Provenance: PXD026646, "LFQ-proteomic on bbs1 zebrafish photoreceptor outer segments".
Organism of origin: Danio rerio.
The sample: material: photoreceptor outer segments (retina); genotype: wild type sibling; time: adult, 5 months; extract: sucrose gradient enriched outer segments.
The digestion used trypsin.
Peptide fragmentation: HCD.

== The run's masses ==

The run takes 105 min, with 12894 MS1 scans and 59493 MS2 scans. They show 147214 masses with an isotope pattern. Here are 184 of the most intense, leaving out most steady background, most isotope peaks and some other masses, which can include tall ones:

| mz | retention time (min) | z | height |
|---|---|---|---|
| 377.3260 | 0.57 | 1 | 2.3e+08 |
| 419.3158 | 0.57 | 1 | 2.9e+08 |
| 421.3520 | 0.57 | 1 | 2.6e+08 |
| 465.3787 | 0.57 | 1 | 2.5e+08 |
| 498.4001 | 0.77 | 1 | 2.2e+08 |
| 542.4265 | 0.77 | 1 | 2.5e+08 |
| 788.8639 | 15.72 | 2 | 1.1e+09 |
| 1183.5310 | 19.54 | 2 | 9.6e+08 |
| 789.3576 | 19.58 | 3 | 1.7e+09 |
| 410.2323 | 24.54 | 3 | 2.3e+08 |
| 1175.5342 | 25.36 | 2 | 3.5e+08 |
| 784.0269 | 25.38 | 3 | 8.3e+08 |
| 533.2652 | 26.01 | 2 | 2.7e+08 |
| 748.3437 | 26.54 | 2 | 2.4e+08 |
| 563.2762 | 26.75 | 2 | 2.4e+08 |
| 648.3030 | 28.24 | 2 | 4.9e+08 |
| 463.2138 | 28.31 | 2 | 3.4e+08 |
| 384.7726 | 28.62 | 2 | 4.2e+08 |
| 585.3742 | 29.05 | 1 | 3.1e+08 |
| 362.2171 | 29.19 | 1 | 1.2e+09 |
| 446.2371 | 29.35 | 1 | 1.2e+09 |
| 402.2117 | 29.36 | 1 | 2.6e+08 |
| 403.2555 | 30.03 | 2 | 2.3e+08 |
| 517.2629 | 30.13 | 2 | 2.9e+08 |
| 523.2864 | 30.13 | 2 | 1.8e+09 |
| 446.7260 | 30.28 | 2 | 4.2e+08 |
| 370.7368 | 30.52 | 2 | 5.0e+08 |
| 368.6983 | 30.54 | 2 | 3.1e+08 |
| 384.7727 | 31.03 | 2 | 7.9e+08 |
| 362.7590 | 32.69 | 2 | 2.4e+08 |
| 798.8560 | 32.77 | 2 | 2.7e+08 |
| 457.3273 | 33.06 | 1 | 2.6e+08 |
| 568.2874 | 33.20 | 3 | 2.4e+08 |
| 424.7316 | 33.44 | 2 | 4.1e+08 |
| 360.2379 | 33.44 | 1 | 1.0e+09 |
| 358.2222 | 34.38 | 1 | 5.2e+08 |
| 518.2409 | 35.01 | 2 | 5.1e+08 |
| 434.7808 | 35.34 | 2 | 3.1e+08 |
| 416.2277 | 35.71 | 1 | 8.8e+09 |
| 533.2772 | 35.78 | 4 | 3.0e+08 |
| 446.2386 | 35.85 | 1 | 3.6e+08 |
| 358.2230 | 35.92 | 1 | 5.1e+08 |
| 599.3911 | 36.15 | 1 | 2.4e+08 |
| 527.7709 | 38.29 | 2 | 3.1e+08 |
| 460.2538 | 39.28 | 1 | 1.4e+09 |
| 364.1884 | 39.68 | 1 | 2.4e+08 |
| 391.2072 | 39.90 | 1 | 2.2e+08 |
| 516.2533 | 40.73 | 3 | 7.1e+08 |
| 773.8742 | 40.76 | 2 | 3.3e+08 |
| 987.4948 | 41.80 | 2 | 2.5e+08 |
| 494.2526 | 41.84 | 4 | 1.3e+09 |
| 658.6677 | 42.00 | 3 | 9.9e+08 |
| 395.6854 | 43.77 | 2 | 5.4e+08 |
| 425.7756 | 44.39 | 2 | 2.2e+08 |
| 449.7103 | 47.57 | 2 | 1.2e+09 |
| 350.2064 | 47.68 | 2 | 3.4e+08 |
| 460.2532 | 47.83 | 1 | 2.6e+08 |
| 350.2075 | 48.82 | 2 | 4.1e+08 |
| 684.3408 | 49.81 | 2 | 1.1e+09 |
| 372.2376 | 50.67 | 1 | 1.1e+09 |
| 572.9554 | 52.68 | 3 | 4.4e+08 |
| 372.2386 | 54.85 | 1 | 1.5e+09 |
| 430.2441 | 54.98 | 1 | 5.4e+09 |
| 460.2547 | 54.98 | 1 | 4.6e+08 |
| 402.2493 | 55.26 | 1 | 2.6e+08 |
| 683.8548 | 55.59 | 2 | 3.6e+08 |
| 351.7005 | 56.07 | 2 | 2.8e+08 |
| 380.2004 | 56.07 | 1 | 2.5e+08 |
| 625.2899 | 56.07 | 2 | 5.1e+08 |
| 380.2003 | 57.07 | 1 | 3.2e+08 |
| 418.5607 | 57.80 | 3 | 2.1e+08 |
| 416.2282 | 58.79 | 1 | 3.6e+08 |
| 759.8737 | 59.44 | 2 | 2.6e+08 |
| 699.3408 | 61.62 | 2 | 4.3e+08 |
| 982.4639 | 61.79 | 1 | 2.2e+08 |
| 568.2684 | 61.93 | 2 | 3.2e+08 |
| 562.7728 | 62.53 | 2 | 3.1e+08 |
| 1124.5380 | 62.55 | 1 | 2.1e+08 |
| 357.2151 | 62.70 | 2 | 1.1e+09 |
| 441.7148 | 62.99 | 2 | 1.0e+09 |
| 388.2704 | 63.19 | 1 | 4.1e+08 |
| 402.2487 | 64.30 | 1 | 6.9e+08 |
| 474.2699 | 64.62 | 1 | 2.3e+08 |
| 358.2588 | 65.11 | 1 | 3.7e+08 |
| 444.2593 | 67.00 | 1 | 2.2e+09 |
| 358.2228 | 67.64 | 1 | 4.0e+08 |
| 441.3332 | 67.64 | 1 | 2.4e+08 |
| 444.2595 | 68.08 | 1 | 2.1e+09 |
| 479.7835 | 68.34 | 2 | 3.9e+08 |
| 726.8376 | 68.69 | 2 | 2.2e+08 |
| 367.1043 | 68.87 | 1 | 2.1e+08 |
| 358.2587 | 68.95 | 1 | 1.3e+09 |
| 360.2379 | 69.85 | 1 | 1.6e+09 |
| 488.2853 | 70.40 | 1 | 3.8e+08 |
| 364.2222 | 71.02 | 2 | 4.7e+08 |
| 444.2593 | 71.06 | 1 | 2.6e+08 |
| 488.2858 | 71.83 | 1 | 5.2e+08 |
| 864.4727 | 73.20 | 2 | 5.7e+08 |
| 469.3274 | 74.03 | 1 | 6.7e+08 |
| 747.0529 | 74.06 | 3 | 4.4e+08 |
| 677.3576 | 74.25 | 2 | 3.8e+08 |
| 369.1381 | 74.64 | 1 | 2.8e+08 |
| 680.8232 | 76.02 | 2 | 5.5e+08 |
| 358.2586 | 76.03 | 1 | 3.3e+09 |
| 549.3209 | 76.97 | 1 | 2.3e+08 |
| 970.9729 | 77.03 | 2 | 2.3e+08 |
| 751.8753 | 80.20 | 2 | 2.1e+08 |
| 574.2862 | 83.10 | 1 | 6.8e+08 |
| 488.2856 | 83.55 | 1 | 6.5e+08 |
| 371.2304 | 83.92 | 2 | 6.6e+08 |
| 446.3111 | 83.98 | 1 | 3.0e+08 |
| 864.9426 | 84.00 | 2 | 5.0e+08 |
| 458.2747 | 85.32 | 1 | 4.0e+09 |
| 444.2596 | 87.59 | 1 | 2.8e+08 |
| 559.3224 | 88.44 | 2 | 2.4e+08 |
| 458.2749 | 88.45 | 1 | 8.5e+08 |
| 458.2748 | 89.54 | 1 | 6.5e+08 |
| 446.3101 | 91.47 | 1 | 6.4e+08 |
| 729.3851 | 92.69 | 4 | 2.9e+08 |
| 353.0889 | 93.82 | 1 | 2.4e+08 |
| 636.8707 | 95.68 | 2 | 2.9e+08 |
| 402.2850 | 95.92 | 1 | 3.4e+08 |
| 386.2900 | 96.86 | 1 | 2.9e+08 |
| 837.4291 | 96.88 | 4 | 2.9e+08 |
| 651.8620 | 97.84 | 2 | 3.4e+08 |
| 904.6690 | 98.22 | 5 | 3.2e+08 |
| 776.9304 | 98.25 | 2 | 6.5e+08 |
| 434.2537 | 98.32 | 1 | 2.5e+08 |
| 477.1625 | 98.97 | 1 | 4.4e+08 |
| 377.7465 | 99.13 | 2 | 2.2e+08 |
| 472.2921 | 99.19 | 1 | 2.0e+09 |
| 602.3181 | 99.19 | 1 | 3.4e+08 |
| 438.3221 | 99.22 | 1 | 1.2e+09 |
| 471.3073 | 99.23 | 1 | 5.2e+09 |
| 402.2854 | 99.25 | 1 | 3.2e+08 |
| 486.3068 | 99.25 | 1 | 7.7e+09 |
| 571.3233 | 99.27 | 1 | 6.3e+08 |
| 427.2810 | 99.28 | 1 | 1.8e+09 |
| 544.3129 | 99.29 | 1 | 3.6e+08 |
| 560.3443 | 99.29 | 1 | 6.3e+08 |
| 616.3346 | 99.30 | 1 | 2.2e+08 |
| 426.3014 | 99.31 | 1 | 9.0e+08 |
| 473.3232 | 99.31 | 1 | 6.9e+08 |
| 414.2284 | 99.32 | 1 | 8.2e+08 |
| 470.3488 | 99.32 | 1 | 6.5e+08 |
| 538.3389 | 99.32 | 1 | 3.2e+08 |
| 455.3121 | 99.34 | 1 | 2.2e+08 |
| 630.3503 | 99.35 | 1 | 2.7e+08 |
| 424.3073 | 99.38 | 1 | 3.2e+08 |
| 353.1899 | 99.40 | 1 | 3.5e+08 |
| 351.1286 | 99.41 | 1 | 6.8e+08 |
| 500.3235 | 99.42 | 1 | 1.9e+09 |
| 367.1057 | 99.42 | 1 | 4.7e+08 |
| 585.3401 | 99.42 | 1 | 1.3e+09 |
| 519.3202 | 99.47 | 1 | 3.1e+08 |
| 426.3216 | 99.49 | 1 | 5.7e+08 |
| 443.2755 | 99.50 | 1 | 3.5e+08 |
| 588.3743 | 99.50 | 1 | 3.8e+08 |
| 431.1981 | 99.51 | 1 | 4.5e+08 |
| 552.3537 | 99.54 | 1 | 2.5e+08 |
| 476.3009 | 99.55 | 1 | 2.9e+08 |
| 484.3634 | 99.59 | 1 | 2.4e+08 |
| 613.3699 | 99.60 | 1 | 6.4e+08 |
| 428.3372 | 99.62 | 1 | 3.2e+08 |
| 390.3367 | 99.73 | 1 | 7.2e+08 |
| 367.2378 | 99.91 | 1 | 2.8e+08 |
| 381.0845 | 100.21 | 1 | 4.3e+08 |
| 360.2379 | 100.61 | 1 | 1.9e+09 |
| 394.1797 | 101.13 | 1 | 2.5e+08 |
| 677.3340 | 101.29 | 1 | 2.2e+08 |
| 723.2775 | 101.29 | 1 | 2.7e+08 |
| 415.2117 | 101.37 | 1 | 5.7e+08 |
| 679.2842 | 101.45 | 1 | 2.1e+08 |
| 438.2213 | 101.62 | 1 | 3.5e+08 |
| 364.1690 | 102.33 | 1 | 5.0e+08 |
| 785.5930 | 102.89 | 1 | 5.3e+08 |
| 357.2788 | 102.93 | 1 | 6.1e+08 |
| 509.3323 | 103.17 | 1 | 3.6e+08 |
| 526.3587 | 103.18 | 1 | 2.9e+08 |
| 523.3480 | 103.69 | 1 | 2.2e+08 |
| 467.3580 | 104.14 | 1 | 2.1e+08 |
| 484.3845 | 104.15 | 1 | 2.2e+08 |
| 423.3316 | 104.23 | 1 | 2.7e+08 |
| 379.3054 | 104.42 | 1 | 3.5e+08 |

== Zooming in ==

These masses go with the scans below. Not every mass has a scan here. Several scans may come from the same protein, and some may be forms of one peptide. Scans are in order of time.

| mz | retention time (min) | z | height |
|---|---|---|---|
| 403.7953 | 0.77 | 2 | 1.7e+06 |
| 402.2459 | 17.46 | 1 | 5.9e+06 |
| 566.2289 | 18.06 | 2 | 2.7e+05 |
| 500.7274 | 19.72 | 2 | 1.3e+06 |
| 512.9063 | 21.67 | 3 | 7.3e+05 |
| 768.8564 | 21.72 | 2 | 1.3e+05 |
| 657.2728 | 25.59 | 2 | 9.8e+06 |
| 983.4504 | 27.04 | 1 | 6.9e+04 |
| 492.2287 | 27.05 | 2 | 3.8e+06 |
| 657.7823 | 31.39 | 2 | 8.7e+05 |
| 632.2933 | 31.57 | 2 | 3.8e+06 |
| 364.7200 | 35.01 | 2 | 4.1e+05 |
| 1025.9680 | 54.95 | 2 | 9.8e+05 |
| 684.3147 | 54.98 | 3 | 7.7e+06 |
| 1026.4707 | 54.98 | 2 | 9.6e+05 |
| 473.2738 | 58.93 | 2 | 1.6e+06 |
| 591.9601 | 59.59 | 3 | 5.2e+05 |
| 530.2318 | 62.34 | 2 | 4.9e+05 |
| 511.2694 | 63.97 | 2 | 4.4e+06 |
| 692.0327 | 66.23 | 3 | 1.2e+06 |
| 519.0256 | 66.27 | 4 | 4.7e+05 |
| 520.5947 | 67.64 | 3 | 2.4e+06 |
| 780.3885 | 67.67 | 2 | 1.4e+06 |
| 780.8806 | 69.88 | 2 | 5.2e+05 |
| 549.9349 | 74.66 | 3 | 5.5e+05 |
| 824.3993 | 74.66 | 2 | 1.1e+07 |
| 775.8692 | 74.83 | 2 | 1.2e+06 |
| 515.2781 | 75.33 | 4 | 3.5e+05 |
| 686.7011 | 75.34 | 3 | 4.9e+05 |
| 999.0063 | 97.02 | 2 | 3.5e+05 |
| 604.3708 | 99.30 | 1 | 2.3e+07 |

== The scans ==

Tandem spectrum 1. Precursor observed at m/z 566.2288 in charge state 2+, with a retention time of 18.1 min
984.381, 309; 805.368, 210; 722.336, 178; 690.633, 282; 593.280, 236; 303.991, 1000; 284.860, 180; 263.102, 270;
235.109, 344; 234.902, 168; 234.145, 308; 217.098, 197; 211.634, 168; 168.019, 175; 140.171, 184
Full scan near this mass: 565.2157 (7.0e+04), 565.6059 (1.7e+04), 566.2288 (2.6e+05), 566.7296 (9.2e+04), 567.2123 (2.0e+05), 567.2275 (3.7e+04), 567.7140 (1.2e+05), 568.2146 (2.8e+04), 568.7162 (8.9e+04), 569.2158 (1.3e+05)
Peak labels: 234.15 y2, 235.11 a2, 263.10 b2, 593.28 y5, 984.38 y8
Peptide candidates:
#1 FDM(ox)EETESK, near certain, 99%

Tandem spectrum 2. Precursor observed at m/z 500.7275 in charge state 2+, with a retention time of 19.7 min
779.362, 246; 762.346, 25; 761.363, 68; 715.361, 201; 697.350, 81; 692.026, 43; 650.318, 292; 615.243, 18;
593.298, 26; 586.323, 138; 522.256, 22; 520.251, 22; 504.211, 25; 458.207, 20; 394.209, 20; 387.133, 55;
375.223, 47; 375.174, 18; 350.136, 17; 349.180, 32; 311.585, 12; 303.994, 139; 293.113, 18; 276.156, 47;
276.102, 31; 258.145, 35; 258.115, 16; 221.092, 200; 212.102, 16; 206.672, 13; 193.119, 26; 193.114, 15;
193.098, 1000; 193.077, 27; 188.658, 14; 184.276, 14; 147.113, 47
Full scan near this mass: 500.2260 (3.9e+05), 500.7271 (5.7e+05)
Peak labels: 147.11 y1, 193.10 a2, 221.09 b2, 258.15 y2-H2O, 276.10 internal-GAM(ox), 276.16 y2, 293.11 internal-YE, 350.14 b3, 375.22 y3, 522.26 y4, 586.32 y6-CH4SO, 593.30 y5, 650.32 y6, 715.36 y7-CH4SO, 779.36 y7
Peptide candidates:
#1 GYEGAM(ox)VEK picked at isotope +1, near certain, 99%

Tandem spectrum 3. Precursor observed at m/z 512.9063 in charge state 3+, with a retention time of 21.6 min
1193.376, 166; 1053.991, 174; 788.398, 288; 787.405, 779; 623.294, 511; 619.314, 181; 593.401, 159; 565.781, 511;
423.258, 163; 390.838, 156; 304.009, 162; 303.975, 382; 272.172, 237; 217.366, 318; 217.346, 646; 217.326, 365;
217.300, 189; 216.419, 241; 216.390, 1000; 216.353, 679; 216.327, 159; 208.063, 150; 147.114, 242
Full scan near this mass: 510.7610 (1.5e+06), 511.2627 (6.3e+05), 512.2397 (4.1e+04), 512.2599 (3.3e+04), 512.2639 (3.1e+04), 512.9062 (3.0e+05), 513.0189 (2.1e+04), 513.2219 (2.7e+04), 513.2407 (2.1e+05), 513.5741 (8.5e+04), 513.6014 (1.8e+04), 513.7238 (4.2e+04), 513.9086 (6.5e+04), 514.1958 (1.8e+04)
Peak labels: 147.11 y1, 565.78 y11++, 619.31 y5, 623.29 y12++, 787.41 y7
Peptide candidates:
#1 GSFDGTANPASNRDK, very likely, 90%

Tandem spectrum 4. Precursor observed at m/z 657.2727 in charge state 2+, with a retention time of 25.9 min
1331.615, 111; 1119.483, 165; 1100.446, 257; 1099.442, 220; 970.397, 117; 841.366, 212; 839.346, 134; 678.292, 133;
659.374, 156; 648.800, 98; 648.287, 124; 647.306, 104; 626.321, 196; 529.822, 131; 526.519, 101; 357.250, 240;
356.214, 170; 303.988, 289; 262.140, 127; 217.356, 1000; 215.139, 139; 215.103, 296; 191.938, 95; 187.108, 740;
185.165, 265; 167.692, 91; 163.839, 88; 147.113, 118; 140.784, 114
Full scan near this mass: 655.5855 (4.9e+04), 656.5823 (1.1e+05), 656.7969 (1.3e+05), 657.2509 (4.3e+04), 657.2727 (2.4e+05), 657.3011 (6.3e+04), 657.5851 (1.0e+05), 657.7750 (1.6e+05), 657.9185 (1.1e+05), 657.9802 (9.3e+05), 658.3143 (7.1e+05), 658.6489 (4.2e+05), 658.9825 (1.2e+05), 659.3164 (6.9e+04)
Peak labels: 147.11 y1, 187.11 a2, 215.10 b2, 262.14 y2, 678.29 y6, 841.37 y7, 970.40 y8, 1099.44 y9, 1100.45 y9 M+1
Peptide candidates:
#1 DVEEYDTAEDK, near certain, 99%

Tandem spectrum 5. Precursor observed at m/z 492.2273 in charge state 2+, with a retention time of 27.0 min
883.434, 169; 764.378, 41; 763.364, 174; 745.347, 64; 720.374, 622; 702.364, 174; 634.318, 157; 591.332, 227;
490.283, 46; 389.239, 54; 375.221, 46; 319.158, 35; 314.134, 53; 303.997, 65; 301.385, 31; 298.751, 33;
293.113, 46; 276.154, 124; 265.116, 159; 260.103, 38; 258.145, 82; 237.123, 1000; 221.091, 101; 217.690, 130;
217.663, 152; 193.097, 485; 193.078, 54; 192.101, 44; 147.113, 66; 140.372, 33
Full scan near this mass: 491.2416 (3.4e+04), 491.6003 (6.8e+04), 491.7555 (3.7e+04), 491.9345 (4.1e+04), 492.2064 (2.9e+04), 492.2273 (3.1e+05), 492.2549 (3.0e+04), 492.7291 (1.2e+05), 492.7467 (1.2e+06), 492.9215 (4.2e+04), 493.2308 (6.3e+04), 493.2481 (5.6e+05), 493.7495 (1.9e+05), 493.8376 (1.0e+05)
Peak labels: 147.11 y1, 193.10 a2, 221.09 b2, 258.15 y2-H2O, 260.10 internal-GAM, 276.15 y2, 375.22 y3, 634.32 y6, 745.35 y7-H2O, 763.36 y7
Peptide candidates:
#1 GYEGAMVEK, near certain, 99%

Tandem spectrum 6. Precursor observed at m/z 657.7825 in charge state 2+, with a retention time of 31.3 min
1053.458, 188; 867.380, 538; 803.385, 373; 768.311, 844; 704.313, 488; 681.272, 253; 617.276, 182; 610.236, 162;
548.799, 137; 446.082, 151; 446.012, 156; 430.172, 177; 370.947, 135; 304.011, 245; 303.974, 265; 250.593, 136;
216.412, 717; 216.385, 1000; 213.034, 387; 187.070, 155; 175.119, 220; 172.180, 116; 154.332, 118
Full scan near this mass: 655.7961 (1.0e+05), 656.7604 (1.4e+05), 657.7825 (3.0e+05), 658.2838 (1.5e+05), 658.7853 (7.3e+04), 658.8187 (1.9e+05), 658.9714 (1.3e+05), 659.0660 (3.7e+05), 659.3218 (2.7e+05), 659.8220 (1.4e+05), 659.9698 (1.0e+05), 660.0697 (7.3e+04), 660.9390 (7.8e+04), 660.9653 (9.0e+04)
Peak labels: 175.12 y1, 430.17 b5-H2O, 610.24 y4, 681.27 y5, 704.31 y6-CH4SO, 768.31 y6, 803.39 y7-CH4SO, 867.38 y7, 1053.46 y9
Peptide candidates:
#1 GGFGEVSAC(cam)QM(ox)R, near certain, 99%

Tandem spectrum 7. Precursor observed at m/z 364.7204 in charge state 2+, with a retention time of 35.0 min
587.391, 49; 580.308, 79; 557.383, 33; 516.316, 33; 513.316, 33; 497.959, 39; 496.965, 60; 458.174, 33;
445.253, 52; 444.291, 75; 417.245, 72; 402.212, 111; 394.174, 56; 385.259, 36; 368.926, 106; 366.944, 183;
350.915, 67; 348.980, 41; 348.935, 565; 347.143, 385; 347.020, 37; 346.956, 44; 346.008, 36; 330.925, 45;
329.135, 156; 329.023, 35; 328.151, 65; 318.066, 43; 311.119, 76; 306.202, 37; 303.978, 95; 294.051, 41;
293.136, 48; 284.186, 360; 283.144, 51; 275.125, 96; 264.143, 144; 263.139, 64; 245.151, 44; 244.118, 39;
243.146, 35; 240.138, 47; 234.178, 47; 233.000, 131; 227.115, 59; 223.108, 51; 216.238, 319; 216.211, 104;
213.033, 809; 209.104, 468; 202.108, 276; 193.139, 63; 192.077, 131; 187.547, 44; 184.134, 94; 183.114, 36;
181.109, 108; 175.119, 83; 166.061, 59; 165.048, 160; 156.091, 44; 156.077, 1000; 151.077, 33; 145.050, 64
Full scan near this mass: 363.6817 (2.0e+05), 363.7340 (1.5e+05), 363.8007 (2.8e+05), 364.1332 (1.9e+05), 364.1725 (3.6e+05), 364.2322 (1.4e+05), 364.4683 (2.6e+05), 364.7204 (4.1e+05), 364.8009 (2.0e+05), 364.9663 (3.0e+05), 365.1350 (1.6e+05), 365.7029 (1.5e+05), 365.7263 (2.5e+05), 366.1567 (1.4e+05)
Peak labels: none
Peptide candidates: no confident match

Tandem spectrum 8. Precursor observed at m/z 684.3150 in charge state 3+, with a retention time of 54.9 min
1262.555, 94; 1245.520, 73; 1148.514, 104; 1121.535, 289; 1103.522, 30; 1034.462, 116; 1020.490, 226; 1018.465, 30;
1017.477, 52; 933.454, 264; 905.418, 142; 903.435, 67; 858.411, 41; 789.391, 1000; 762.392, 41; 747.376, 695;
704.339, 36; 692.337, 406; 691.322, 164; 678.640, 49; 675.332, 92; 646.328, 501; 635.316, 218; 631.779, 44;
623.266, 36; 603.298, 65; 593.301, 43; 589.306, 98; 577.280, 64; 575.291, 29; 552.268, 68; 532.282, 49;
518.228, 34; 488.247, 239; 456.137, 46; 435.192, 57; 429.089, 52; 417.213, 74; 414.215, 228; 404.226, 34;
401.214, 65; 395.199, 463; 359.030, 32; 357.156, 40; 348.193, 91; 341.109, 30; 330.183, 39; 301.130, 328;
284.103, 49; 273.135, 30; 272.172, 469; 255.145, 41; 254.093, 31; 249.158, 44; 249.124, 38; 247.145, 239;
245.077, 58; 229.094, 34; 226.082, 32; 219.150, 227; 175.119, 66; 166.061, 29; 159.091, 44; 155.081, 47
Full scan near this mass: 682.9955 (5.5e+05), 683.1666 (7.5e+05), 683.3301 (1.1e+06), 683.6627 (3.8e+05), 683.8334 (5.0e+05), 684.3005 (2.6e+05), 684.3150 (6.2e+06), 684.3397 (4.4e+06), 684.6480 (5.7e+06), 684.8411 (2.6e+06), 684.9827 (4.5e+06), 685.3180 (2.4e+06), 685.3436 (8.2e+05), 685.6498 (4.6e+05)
Peak labels: 155.08 internal-PG, 175.12 y1, 229.09 internal-NN, 245.08 internal-DE, 255.15 y2-NH3, 272.17 y2, 273.14 a2, 301.13 b2, 395.20 y7++, 401.21 y3, 414.22 b3, 488.25 y4, 518.23 internal-PGFSE, 577.28 b4, 623.27 b10-NH3++, 631.78 b10++, 635.32 y5, 678.64 p-NH3+++, 691.32 b5, 692.34 y6, 789.39 y7, 903.44 y8, 905.42 b7, 1017.48 y9, 1034.46 b8, 1148.51 b9, 1245.52 b10-NH3, 1262.56 b10
Peptide candidates:
#1 YHIYNVDENNPGFSEPR, near certain, 99%
Likely also present: VFTSWTGGGAAASR/2 at m/z 684.34, with 247.15 b2, 348.19 b3, 404.23 y4, 532.28 y6, 589.31 y7, 646.33 y8, 747.38 y9, 933.45 y10, 1020.49 y11, 1121.54 y12

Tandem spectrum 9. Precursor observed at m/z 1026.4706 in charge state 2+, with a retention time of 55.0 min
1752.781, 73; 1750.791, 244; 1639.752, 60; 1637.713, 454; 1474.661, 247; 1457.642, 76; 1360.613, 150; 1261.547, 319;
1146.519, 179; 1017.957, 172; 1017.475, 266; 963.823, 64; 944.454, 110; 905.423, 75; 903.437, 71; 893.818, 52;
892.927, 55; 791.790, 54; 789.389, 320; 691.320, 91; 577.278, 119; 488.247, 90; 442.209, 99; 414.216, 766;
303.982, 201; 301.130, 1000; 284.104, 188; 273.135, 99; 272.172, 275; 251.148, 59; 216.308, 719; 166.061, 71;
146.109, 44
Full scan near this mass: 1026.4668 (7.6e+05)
Peak labels: 251.15 internal-HI, 272.17 y2, 273.14 a2, 301.13 b2, 414.22 b3, 488.25 y4, 577.28 b4, 691.32 b5, 789.39 y7, 903.44 y8, 905.42 b7, 1017.48 y9, 1146.52 y10, 1261.55 y11, 1360.61 y12, 1457.64 y13-NH3, 1474.66 y13, 1637.71 y14, 1750.79 y15
Peptide candidates:
#1 YHIYNVDENNPGFSEPR picked at isotope +1, near certain, 99%

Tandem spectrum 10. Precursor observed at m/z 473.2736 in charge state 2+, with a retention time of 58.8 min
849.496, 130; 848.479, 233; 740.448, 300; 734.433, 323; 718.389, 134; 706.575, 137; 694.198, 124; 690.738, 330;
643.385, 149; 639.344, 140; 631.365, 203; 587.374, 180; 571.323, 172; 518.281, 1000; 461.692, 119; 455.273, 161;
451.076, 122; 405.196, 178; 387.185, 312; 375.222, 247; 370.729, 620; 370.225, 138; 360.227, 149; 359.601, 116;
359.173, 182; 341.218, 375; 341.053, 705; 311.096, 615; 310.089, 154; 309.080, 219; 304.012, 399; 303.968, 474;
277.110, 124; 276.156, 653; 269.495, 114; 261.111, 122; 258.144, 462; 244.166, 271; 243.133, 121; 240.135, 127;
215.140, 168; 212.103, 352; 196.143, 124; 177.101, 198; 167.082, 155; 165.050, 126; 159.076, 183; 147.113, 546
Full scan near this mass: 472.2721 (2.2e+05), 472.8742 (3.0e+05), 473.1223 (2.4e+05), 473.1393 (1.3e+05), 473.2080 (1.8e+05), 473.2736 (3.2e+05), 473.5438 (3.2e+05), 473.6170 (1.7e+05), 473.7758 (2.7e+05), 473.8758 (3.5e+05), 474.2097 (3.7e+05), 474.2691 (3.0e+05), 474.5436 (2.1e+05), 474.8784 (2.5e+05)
Peak labels: 147.11 y1, 212.10 b2, 258.14 y2-H2O, 276.16 y2, 359.17 b3, 360.23 internal-FLV, 375.22 y3, 571.32 b5, 587.37 y5, 734.43 y6, 848.48 y7
Peptide candidates:
#1 PNFLVVEK, near certain, 99%

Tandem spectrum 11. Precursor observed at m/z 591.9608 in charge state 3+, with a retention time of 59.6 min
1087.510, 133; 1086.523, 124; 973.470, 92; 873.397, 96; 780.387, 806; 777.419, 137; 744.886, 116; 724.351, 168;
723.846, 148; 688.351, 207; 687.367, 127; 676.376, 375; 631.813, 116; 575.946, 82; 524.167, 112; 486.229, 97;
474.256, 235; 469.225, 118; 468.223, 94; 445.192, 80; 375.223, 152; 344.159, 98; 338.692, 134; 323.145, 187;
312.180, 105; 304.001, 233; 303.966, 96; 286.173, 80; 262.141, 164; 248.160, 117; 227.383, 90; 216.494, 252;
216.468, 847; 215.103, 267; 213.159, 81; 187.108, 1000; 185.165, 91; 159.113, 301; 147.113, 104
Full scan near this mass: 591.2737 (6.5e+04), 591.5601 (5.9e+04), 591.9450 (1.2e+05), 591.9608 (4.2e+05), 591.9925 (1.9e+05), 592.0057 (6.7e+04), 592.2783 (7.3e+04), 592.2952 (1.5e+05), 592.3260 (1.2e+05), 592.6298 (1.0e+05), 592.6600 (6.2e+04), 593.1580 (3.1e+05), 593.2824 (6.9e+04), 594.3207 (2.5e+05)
Peak labels: 147.11 y1, 187.11 a2, 215.10 b2, 248.16 y2, 474.26 y4, 687.37 y6, 723.85 y12++, 724.35 y12++ M+1, 780.39 y13++, 1087.51 b9
Peptide candidates:
#1 DVLERFPDDVNPETK, very likely, 90%

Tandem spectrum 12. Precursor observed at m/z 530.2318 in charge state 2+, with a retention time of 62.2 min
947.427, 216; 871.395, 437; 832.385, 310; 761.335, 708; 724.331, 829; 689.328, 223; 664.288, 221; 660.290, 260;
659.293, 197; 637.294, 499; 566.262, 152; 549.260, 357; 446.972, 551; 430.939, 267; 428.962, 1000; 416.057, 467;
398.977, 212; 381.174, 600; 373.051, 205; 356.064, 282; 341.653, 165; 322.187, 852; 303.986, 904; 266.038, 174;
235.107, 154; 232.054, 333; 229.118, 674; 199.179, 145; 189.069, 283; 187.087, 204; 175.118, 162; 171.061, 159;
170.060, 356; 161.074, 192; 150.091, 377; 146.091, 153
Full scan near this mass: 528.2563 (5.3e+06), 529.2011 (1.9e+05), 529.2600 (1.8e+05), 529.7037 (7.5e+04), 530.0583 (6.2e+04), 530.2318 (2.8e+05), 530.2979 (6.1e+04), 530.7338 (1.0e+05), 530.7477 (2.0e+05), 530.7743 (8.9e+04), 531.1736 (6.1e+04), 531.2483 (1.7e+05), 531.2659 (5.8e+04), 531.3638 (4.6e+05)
Peak labels: 161.07 a2, 171.06 b2-H2O, 175.12 y1, 189.07 b2, 322.19 y2, 566.26 y4, 637.29 y5, 724.33 y6, 871.40 y7
Peptide candidates:
#1 GMFSAEDFR, near certain, 99%

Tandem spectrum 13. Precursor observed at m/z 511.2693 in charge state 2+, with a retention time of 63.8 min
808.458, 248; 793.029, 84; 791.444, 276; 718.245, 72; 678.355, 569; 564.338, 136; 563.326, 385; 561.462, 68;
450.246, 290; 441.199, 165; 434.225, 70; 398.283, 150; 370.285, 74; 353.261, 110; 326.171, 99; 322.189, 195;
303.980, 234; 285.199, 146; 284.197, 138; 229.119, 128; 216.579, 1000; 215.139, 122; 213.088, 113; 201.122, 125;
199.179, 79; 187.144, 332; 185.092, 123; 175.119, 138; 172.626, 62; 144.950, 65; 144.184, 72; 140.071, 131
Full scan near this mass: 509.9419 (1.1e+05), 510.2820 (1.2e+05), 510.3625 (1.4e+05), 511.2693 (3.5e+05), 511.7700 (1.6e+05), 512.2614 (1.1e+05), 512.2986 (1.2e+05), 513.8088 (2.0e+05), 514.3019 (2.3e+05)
Peak labels: 175.12 y1, 213.09 b2-H2O, 322.19 y2, 326.17 b3-H2O, 441.20 b4-H2O, 450.25 y3, 563.33 y4, 678.36 y5, 791.44 y6
Peptide candidates:
#1 ETLDLQFR, near certain, 99%

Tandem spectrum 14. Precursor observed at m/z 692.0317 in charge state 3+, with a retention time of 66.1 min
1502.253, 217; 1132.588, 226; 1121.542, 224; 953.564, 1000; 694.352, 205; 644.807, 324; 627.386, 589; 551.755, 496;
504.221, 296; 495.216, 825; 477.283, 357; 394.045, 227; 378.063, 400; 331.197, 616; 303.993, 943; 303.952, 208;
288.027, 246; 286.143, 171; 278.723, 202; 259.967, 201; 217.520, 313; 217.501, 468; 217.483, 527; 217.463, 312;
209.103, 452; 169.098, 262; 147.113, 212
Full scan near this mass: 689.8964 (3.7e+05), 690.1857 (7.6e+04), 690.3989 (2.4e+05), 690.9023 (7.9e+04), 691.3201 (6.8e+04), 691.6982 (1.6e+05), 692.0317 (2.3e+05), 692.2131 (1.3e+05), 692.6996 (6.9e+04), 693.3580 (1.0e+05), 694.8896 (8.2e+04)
Peak labels: 147.11 y1, 169.10 internal-PA, 209.10 b2, 331.20 y3, 477.28 y9++, 495.22 b9-H2O++, 504.22 b9++, 551.76 b10-H2O++, 644.81 b12++, 694.35 b13++, 953.56 y9
Peptide candidates:
#1 HAIDAHM(ox)QSIPAVLEIPSK picked at isotope +1, very likely, 90%

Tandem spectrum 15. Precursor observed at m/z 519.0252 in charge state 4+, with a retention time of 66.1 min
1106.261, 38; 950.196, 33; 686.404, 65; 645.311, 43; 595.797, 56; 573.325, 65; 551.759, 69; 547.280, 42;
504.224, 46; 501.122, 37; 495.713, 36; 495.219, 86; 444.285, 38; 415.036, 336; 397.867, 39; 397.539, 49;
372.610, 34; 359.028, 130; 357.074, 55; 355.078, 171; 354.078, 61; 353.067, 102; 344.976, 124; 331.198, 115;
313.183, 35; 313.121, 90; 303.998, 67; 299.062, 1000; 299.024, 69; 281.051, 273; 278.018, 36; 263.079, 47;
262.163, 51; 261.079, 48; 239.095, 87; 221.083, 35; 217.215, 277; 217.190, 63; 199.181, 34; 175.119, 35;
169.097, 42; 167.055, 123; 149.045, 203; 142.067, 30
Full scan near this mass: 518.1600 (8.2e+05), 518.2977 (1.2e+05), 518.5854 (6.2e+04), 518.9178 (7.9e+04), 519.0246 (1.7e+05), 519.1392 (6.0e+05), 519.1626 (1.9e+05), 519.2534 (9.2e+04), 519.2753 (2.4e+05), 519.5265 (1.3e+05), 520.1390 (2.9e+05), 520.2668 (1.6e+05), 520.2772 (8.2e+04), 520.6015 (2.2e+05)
Peak labels: 313.18 y3-H2O, 331.20 y3, 444.29 y4, 495.22 b9-H2O++, 495.71 b9-NH3++, 504.22 b9++, 551.76 b10-H2O++, 573.33 y5, 645.31 b6, 686.40 y6
Peptide candidates:
#1 HAIDAHM(ox)QSIPAVLEIPSK, very likely, 90%

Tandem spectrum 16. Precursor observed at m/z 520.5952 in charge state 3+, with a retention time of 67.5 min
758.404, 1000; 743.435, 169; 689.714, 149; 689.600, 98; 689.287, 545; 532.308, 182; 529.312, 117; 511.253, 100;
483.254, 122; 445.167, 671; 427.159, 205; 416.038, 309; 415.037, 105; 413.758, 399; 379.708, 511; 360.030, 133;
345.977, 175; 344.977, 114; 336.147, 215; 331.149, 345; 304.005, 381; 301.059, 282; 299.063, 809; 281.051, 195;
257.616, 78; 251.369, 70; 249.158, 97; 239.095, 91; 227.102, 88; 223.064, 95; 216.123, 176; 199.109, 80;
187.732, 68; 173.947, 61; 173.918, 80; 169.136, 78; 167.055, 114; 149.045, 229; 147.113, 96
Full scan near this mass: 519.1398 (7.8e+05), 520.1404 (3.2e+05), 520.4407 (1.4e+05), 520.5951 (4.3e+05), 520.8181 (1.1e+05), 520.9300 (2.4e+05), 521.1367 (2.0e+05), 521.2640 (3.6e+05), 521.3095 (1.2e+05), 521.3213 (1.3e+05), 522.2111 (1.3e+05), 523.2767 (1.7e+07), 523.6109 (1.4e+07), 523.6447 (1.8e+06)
Peak labels: 147.11 y1, 336.15 b5-H2O++, 379.71 y7++, 427.16 b3-H2O, 445.17 b3, 511.25 internal-PENGI, 532.31 y5, 689.29 b5, 758.40 y7
Peptide candidates:
#1 HFC(cam)PFLPENGITK, very likely, 90%

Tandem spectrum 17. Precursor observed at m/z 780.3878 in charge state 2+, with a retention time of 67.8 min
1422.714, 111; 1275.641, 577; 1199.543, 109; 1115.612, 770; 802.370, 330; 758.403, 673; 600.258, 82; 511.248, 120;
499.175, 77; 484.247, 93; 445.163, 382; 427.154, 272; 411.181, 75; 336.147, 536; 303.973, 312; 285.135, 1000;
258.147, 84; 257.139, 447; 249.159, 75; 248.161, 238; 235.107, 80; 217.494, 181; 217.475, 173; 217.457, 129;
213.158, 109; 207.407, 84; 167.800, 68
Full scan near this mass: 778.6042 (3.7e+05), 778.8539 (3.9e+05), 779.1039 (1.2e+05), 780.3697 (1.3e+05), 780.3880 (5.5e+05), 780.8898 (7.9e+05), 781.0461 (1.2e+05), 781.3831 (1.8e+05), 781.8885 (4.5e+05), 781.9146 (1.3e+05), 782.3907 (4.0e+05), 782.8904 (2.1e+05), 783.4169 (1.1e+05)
Peak labels: 248.16 y2, 257.14 a2, 285.14 b2, 427.15 b3-H2O, 445.16 b3, 511.25 internal-PENGI, 758.40 y7, 802.37 b6, 1115.61 y10, 1199.54 b10, 1275.64 y11, 1422.71 y12
Peptide candidates:
#1 HFC(cam)PFLPENGITK, near certain, 99%

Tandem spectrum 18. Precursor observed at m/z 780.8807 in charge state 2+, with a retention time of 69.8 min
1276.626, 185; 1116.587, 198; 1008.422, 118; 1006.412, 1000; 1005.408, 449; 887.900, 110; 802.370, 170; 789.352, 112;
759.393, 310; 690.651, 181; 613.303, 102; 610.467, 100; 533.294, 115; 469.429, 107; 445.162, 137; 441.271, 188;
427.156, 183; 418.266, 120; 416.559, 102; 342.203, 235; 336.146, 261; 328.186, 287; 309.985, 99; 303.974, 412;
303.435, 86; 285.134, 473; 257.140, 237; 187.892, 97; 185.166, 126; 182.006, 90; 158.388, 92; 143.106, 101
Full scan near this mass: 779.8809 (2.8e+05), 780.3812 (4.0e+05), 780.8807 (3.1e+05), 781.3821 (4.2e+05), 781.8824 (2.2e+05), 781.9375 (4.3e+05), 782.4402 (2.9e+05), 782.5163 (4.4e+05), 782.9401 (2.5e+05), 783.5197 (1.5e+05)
Against scan 16, this peptide measures about 0.98 Da heavier. The peaks in common include that scan's b3. Moved by the same mass: that scan's y5 to 533.29, y7 to 759.39.
Peak labels: 257.14 a2, 285.13 b2, 418.27 y4, 427.16 b3-H2O, 445.16 b3, 533.29 y5, 759.39 y7, 802.37 b6, 1116.59 y10, 1276.63 y11
Peptide candidates:
#1 HFC(cam)PFLPEN(deam)GITK, very likely, 85%

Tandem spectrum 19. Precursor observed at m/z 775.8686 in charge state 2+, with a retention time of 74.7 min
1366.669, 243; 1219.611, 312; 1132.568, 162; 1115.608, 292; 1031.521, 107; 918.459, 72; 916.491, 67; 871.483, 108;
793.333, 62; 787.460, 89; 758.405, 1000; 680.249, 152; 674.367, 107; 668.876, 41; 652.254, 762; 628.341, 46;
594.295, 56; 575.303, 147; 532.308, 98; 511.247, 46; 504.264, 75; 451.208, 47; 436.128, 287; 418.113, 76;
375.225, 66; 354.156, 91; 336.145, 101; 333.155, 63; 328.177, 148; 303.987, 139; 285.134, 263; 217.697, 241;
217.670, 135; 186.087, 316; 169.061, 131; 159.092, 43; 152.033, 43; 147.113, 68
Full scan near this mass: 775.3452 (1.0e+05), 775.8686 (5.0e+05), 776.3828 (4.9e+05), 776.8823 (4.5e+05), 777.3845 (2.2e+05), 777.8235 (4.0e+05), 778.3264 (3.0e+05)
Compared with scan 17, the neutral mass is about 9.04 Da lighter. The peaks in common include that scan's b2, y7 and y10. Shifted by that mass: that scan's b3 to 436.13, b6 to 793.33.
Peak labels: 147.11 y1, 285.13 b2, 418.11 b3-H2O, 436.13 b3, 511.25 internal-PENGI, 532.31 y5, 652.25 a5, 680.25 b5, 758.41 y7, 793.33 b6, 871.48 y8, 1115.61 y10
Peptide candidates:
#1 HFC(triox)PFLPENGITK, very likely, 90%

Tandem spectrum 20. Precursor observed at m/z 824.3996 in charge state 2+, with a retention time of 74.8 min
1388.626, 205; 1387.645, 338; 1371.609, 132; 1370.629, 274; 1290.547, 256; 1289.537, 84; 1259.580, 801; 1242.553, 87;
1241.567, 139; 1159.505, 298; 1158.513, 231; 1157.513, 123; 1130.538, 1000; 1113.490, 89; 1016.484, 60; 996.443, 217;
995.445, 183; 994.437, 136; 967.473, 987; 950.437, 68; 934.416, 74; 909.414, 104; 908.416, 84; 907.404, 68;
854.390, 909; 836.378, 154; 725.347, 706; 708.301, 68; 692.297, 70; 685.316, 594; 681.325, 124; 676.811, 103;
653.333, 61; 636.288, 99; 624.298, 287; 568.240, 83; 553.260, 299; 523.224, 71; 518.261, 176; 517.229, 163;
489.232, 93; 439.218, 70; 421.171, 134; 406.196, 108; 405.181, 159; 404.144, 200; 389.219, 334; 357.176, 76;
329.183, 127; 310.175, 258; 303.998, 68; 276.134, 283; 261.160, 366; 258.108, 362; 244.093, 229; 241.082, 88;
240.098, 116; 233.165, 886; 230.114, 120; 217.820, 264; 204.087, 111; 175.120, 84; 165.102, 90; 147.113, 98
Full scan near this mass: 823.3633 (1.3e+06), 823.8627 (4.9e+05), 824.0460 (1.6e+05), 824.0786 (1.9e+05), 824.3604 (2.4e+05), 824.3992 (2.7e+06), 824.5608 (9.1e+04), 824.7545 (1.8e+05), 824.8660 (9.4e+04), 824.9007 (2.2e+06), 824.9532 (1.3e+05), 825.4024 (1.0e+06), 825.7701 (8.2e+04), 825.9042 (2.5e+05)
Peak labels: 147.11 y1, 230.11 internal-QE-CO, 233.17 a2, 240.10 internal-QE-H2O, 258.11 internal-QE, 261.16 b2, 276.13 internal-FQ, 310.18 y2, 389.22 b3, 406.20 internal-EYL, 421.17 internal-QEY, 439.22 y3, 518.26 b4, 553.26 y4, 568.24 internal-FQEY, 624.30 y5, 653.33 a5, 681.33 b5, 685.32 y11-H2O++, 725.35 y6, 836.38 y7-H2O, 854.39 y7, 967.47 y8, 1130.54 y9, 1241.57 y10-H2O, 1242.55 y10-NH3, 1259.58 y10, 1387.65 y11
Peptide candidates:
#1 LFQEYLETANEYK, near certain, 99%
Likely also present: GADIMYSGTIDC(cam)WR/2 at m/z 822.86, with 175.12 y1, 244.09 b3, 357.18 b4, 907.40 y7, 994.44 y8

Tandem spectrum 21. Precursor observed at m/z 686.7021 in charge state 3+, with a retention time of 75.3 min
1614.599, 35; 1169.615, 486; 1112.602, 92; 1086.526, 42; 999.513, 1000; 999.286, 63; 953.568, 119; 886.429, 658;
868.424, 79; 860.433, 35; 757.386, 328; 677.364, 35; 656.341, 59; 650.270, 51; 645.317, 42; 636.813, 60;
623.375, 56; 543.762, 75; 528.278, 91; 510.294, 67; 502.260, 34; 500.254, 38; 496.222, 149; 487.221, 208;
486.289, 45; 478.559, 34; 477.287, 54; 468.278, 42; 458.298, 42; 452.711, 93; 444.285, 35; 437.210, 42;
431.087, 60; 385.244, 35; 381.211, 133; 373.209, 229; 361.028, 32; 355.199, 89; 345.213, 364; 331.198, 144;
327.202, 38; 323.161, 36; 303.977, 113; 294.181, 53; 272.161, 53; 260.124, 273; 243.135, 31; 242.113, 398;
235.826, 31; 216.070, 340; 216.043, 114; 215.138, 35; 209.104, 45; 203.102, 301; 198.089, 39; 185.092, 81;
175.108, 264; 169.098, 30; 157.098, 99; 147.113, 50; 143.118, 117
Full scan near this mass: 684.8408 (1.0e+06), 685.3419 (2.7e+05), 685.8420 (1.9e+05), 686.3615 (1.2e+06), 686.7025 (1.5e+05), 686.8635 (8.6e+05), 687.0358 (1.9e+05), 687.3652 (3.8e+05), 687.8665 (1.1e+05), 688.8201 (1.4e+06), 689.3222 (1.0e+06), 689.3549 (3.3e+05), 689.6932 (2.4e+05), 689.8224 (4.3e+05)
Peak labels: 147.11 y1, 157.10 y3-H2O++, 209.10 b2, 323.16 b6++, 331.20 y3, 437.21 b4, 444.29 y4, 452.71 b8++, 468.28 y9-H2O++, 477.29 y9++, 487.22 b9-H2O++, 496.22 b9++, 543.76 b10-H2O++, 636.81 b12++, 645.32 b6, 953.57 y9, 1086.53 b10-H2O
Peptide candidates:
#1 HAIDAHMQSIPAVLEIPSK picked at isotope +1, near certain, 99%

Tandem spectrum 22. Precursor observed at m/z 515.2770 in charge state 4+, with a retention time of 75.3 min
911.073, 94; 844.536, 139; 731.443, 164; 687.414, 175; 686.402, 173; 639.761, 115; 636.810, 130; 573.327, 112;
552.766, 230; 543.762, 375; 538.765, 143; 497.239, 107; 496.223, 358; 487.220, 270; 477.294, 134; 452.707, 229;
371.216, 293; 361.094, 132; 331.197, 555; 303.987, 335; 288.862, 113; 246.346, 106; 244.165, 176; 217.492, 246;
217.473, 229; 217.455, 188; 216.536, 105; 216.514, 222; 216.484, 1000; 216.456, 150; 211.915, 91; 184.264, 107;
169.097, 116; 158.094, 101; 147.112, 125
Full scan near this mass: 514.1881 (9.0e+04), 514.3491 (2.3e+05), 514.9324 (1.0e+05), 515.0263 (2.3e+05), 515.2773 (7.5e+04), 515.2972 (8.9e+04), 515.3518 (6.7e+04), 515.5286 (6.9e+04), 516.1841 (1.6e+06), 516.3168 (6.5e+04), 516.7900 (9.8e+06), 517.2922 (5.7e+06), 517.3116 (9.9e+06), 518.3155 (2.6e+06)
Peak labels: 147.11 y1, 331.20 y3, 452.71 b8++, 487.22 b9-H2O++, 496.22 b9++, 543.76 b10-H2O++, 552.77 b10++, 573.33 y5, 636.81 b12++, 686.40 y6
Peptide candidates:
#1 HAIDAHMQSIPAVLEIPSK picked at isotope +1, very likely, 90%

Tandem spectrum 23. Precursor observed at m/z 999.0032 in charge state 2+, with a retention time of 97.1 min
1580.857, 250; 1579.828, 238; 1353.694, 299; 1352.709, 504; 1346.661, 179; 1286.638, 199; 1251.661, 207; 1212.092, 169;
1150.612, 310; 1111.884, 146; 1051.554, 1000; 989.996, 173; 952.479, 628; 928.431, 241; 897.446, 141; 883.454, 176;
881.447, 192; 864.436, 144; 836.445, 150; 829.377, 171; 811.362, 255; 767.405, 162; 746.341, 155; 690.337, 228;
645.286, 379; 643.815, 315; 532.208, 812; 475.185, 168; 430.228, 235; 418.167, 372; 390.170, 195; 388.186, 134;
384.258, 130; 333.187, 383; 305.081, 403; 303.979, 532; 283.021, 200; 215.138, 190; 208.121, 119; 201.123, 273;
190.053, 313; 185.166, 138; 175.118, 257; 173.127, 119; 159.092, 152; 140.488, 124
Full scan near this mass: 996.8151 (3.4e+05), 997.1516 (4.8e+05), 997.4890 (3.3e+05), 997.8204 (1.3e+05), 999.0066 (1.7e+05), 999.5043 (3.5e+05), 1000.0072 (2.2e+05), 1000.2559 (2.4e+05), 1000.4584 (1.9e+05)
Peak labels: 173.13 internal-TV-CO, 175.12 y1, 190.05 b1, 201.12 internal-TV, 215.14 internal-LT, 305.08 b2, 333.19 y3, 390.17 a3, 418.17 b3, 475.19 b4, 532.21 b5, 645.29 b6, 746.34 b7, 767.41 y7, 829.38 b8-H2O, 864.44 y8-NH3, 881.45 y8, 928.43 b9-H2O, 952.48 y9, 990.00 p-H2O++, 1051.55 y10, 1150.61 y11, 1251.66 y12, 1352.71 y13, 1579.83 y16
Peptide candidates:
#1 (ac)-M(ox)DIGGLTTVVANSAYISAR, near certain, 99%

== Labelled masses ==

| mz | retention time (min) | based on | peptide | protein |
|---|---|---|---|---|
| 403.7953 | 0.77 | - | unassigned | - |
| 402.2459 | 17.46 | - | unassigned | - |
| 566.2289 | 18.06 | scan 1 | FDM(ox)EETESK | sdhaf4 |
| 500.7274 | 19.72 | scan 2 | GYEGAM(ox)VEK picked at isotope +1 | grk1a |
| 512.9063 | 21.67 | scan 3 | GSFDGTANPASNRDK | grk1a |
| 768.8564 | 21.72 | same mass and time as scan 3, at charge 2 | GSFDGTANPASNRDK | grk1a |
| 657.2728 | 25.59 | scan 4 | DVEEYDTAEDK | grk1a |
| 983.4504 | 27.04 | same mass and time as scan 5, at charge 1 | GYEGAMVEK | grk1a |
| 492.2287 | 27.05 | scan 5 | GYEGAMVEK | grk1a |
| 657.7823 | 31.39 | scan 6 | GGFGEVSAC(cam)QM(ox)R | grk1a |
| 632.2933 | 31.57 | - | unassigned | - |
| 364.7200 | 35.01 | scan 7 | unassigned | - |
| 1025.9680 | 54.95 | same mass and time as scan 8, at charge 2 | YHIYNVDENNPGFSEPR | grk1a |
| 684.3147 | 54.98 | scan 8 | YHIYNVDENNPGFSEPR | grk1a |
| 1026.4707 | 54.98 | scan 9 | YHIYNVDENNPGFSEPR picked at isotope +1 | grk1a |
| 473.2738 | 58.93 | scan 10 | PNFLVVEK | atp6v1f |
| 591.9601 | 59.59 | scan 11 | DVLERFPDDVNPETK | sdhaf4 |
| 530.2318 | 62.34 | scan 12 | GMFSAEDFR | atp6v1f |
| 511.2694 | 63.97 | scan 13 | ETLDLQFR | grk1a |
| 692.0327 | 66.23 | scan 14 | HAIDAHM(ox)QSIPAVLEIPSK picked at isotope +1 | atp6v1f |
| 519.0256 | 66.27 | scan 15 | HAIDAHM(ox)QSIPAVLEIPSK | atp6v1f |
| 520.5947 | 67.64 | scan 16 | HFC(cam)PFLPENGITK | grk1a |
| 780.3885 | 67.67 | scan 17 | HFC(cam)PFLPENGITK | grk1a |
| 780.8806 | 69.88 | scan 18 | HFC(cam)PFLPEN(deam)GITK | grk1a |
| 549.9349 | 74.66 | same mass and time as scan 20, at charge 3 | LFQEYLETANEYK | grk1a |
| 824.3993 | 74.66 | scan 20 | LFQEYLETANEYK | grk1a |
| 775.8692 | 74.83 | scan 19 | HFC(triox)PFLPENGITK | grk1a |
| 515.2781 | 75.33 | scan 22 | HAIDAHMQSIPAVLEIPSK picked at isotope +1 | atp6v1f |
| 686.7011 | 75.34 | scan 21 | HAIDAHMQSIPAVLEIPSK picked at isotope +1 | atp6v1f |
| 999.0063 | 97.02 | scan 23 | (ac)-M(ox)DIGGLTTVVANSAYISAR | grk1a |
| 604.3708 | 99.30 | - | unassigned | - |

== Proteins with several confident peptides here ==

- Scans 1 and 11: 2 peptides of Succinate dehydrogenase assembly factor 4, mitochondrial (sdhaf4, Q6ZM41). These scans cover residues 57-65 and 68-82 of its 107 residues.
- Scans 2, 3, 4, 5, 6, 8, 9, 13, 16, 17, 18, 19, 20 and 23: 9 peptides of G protein-coupled receptor kinase (grk1a, Q1XHM0). These scans cover residues 1-34, 53-60, 72-84, 92-102, 122-134, 200-211, 232-240 and 278-294 of its 563 residues.
- Scans 10, 12, 14, 15, 21 and 22: 3 peptides of V-type proton ATPase subunit F (atp6v1f, Q6DRK0). These scans cover residues 34-41, 76-94 and 111-119 of its 119 residues.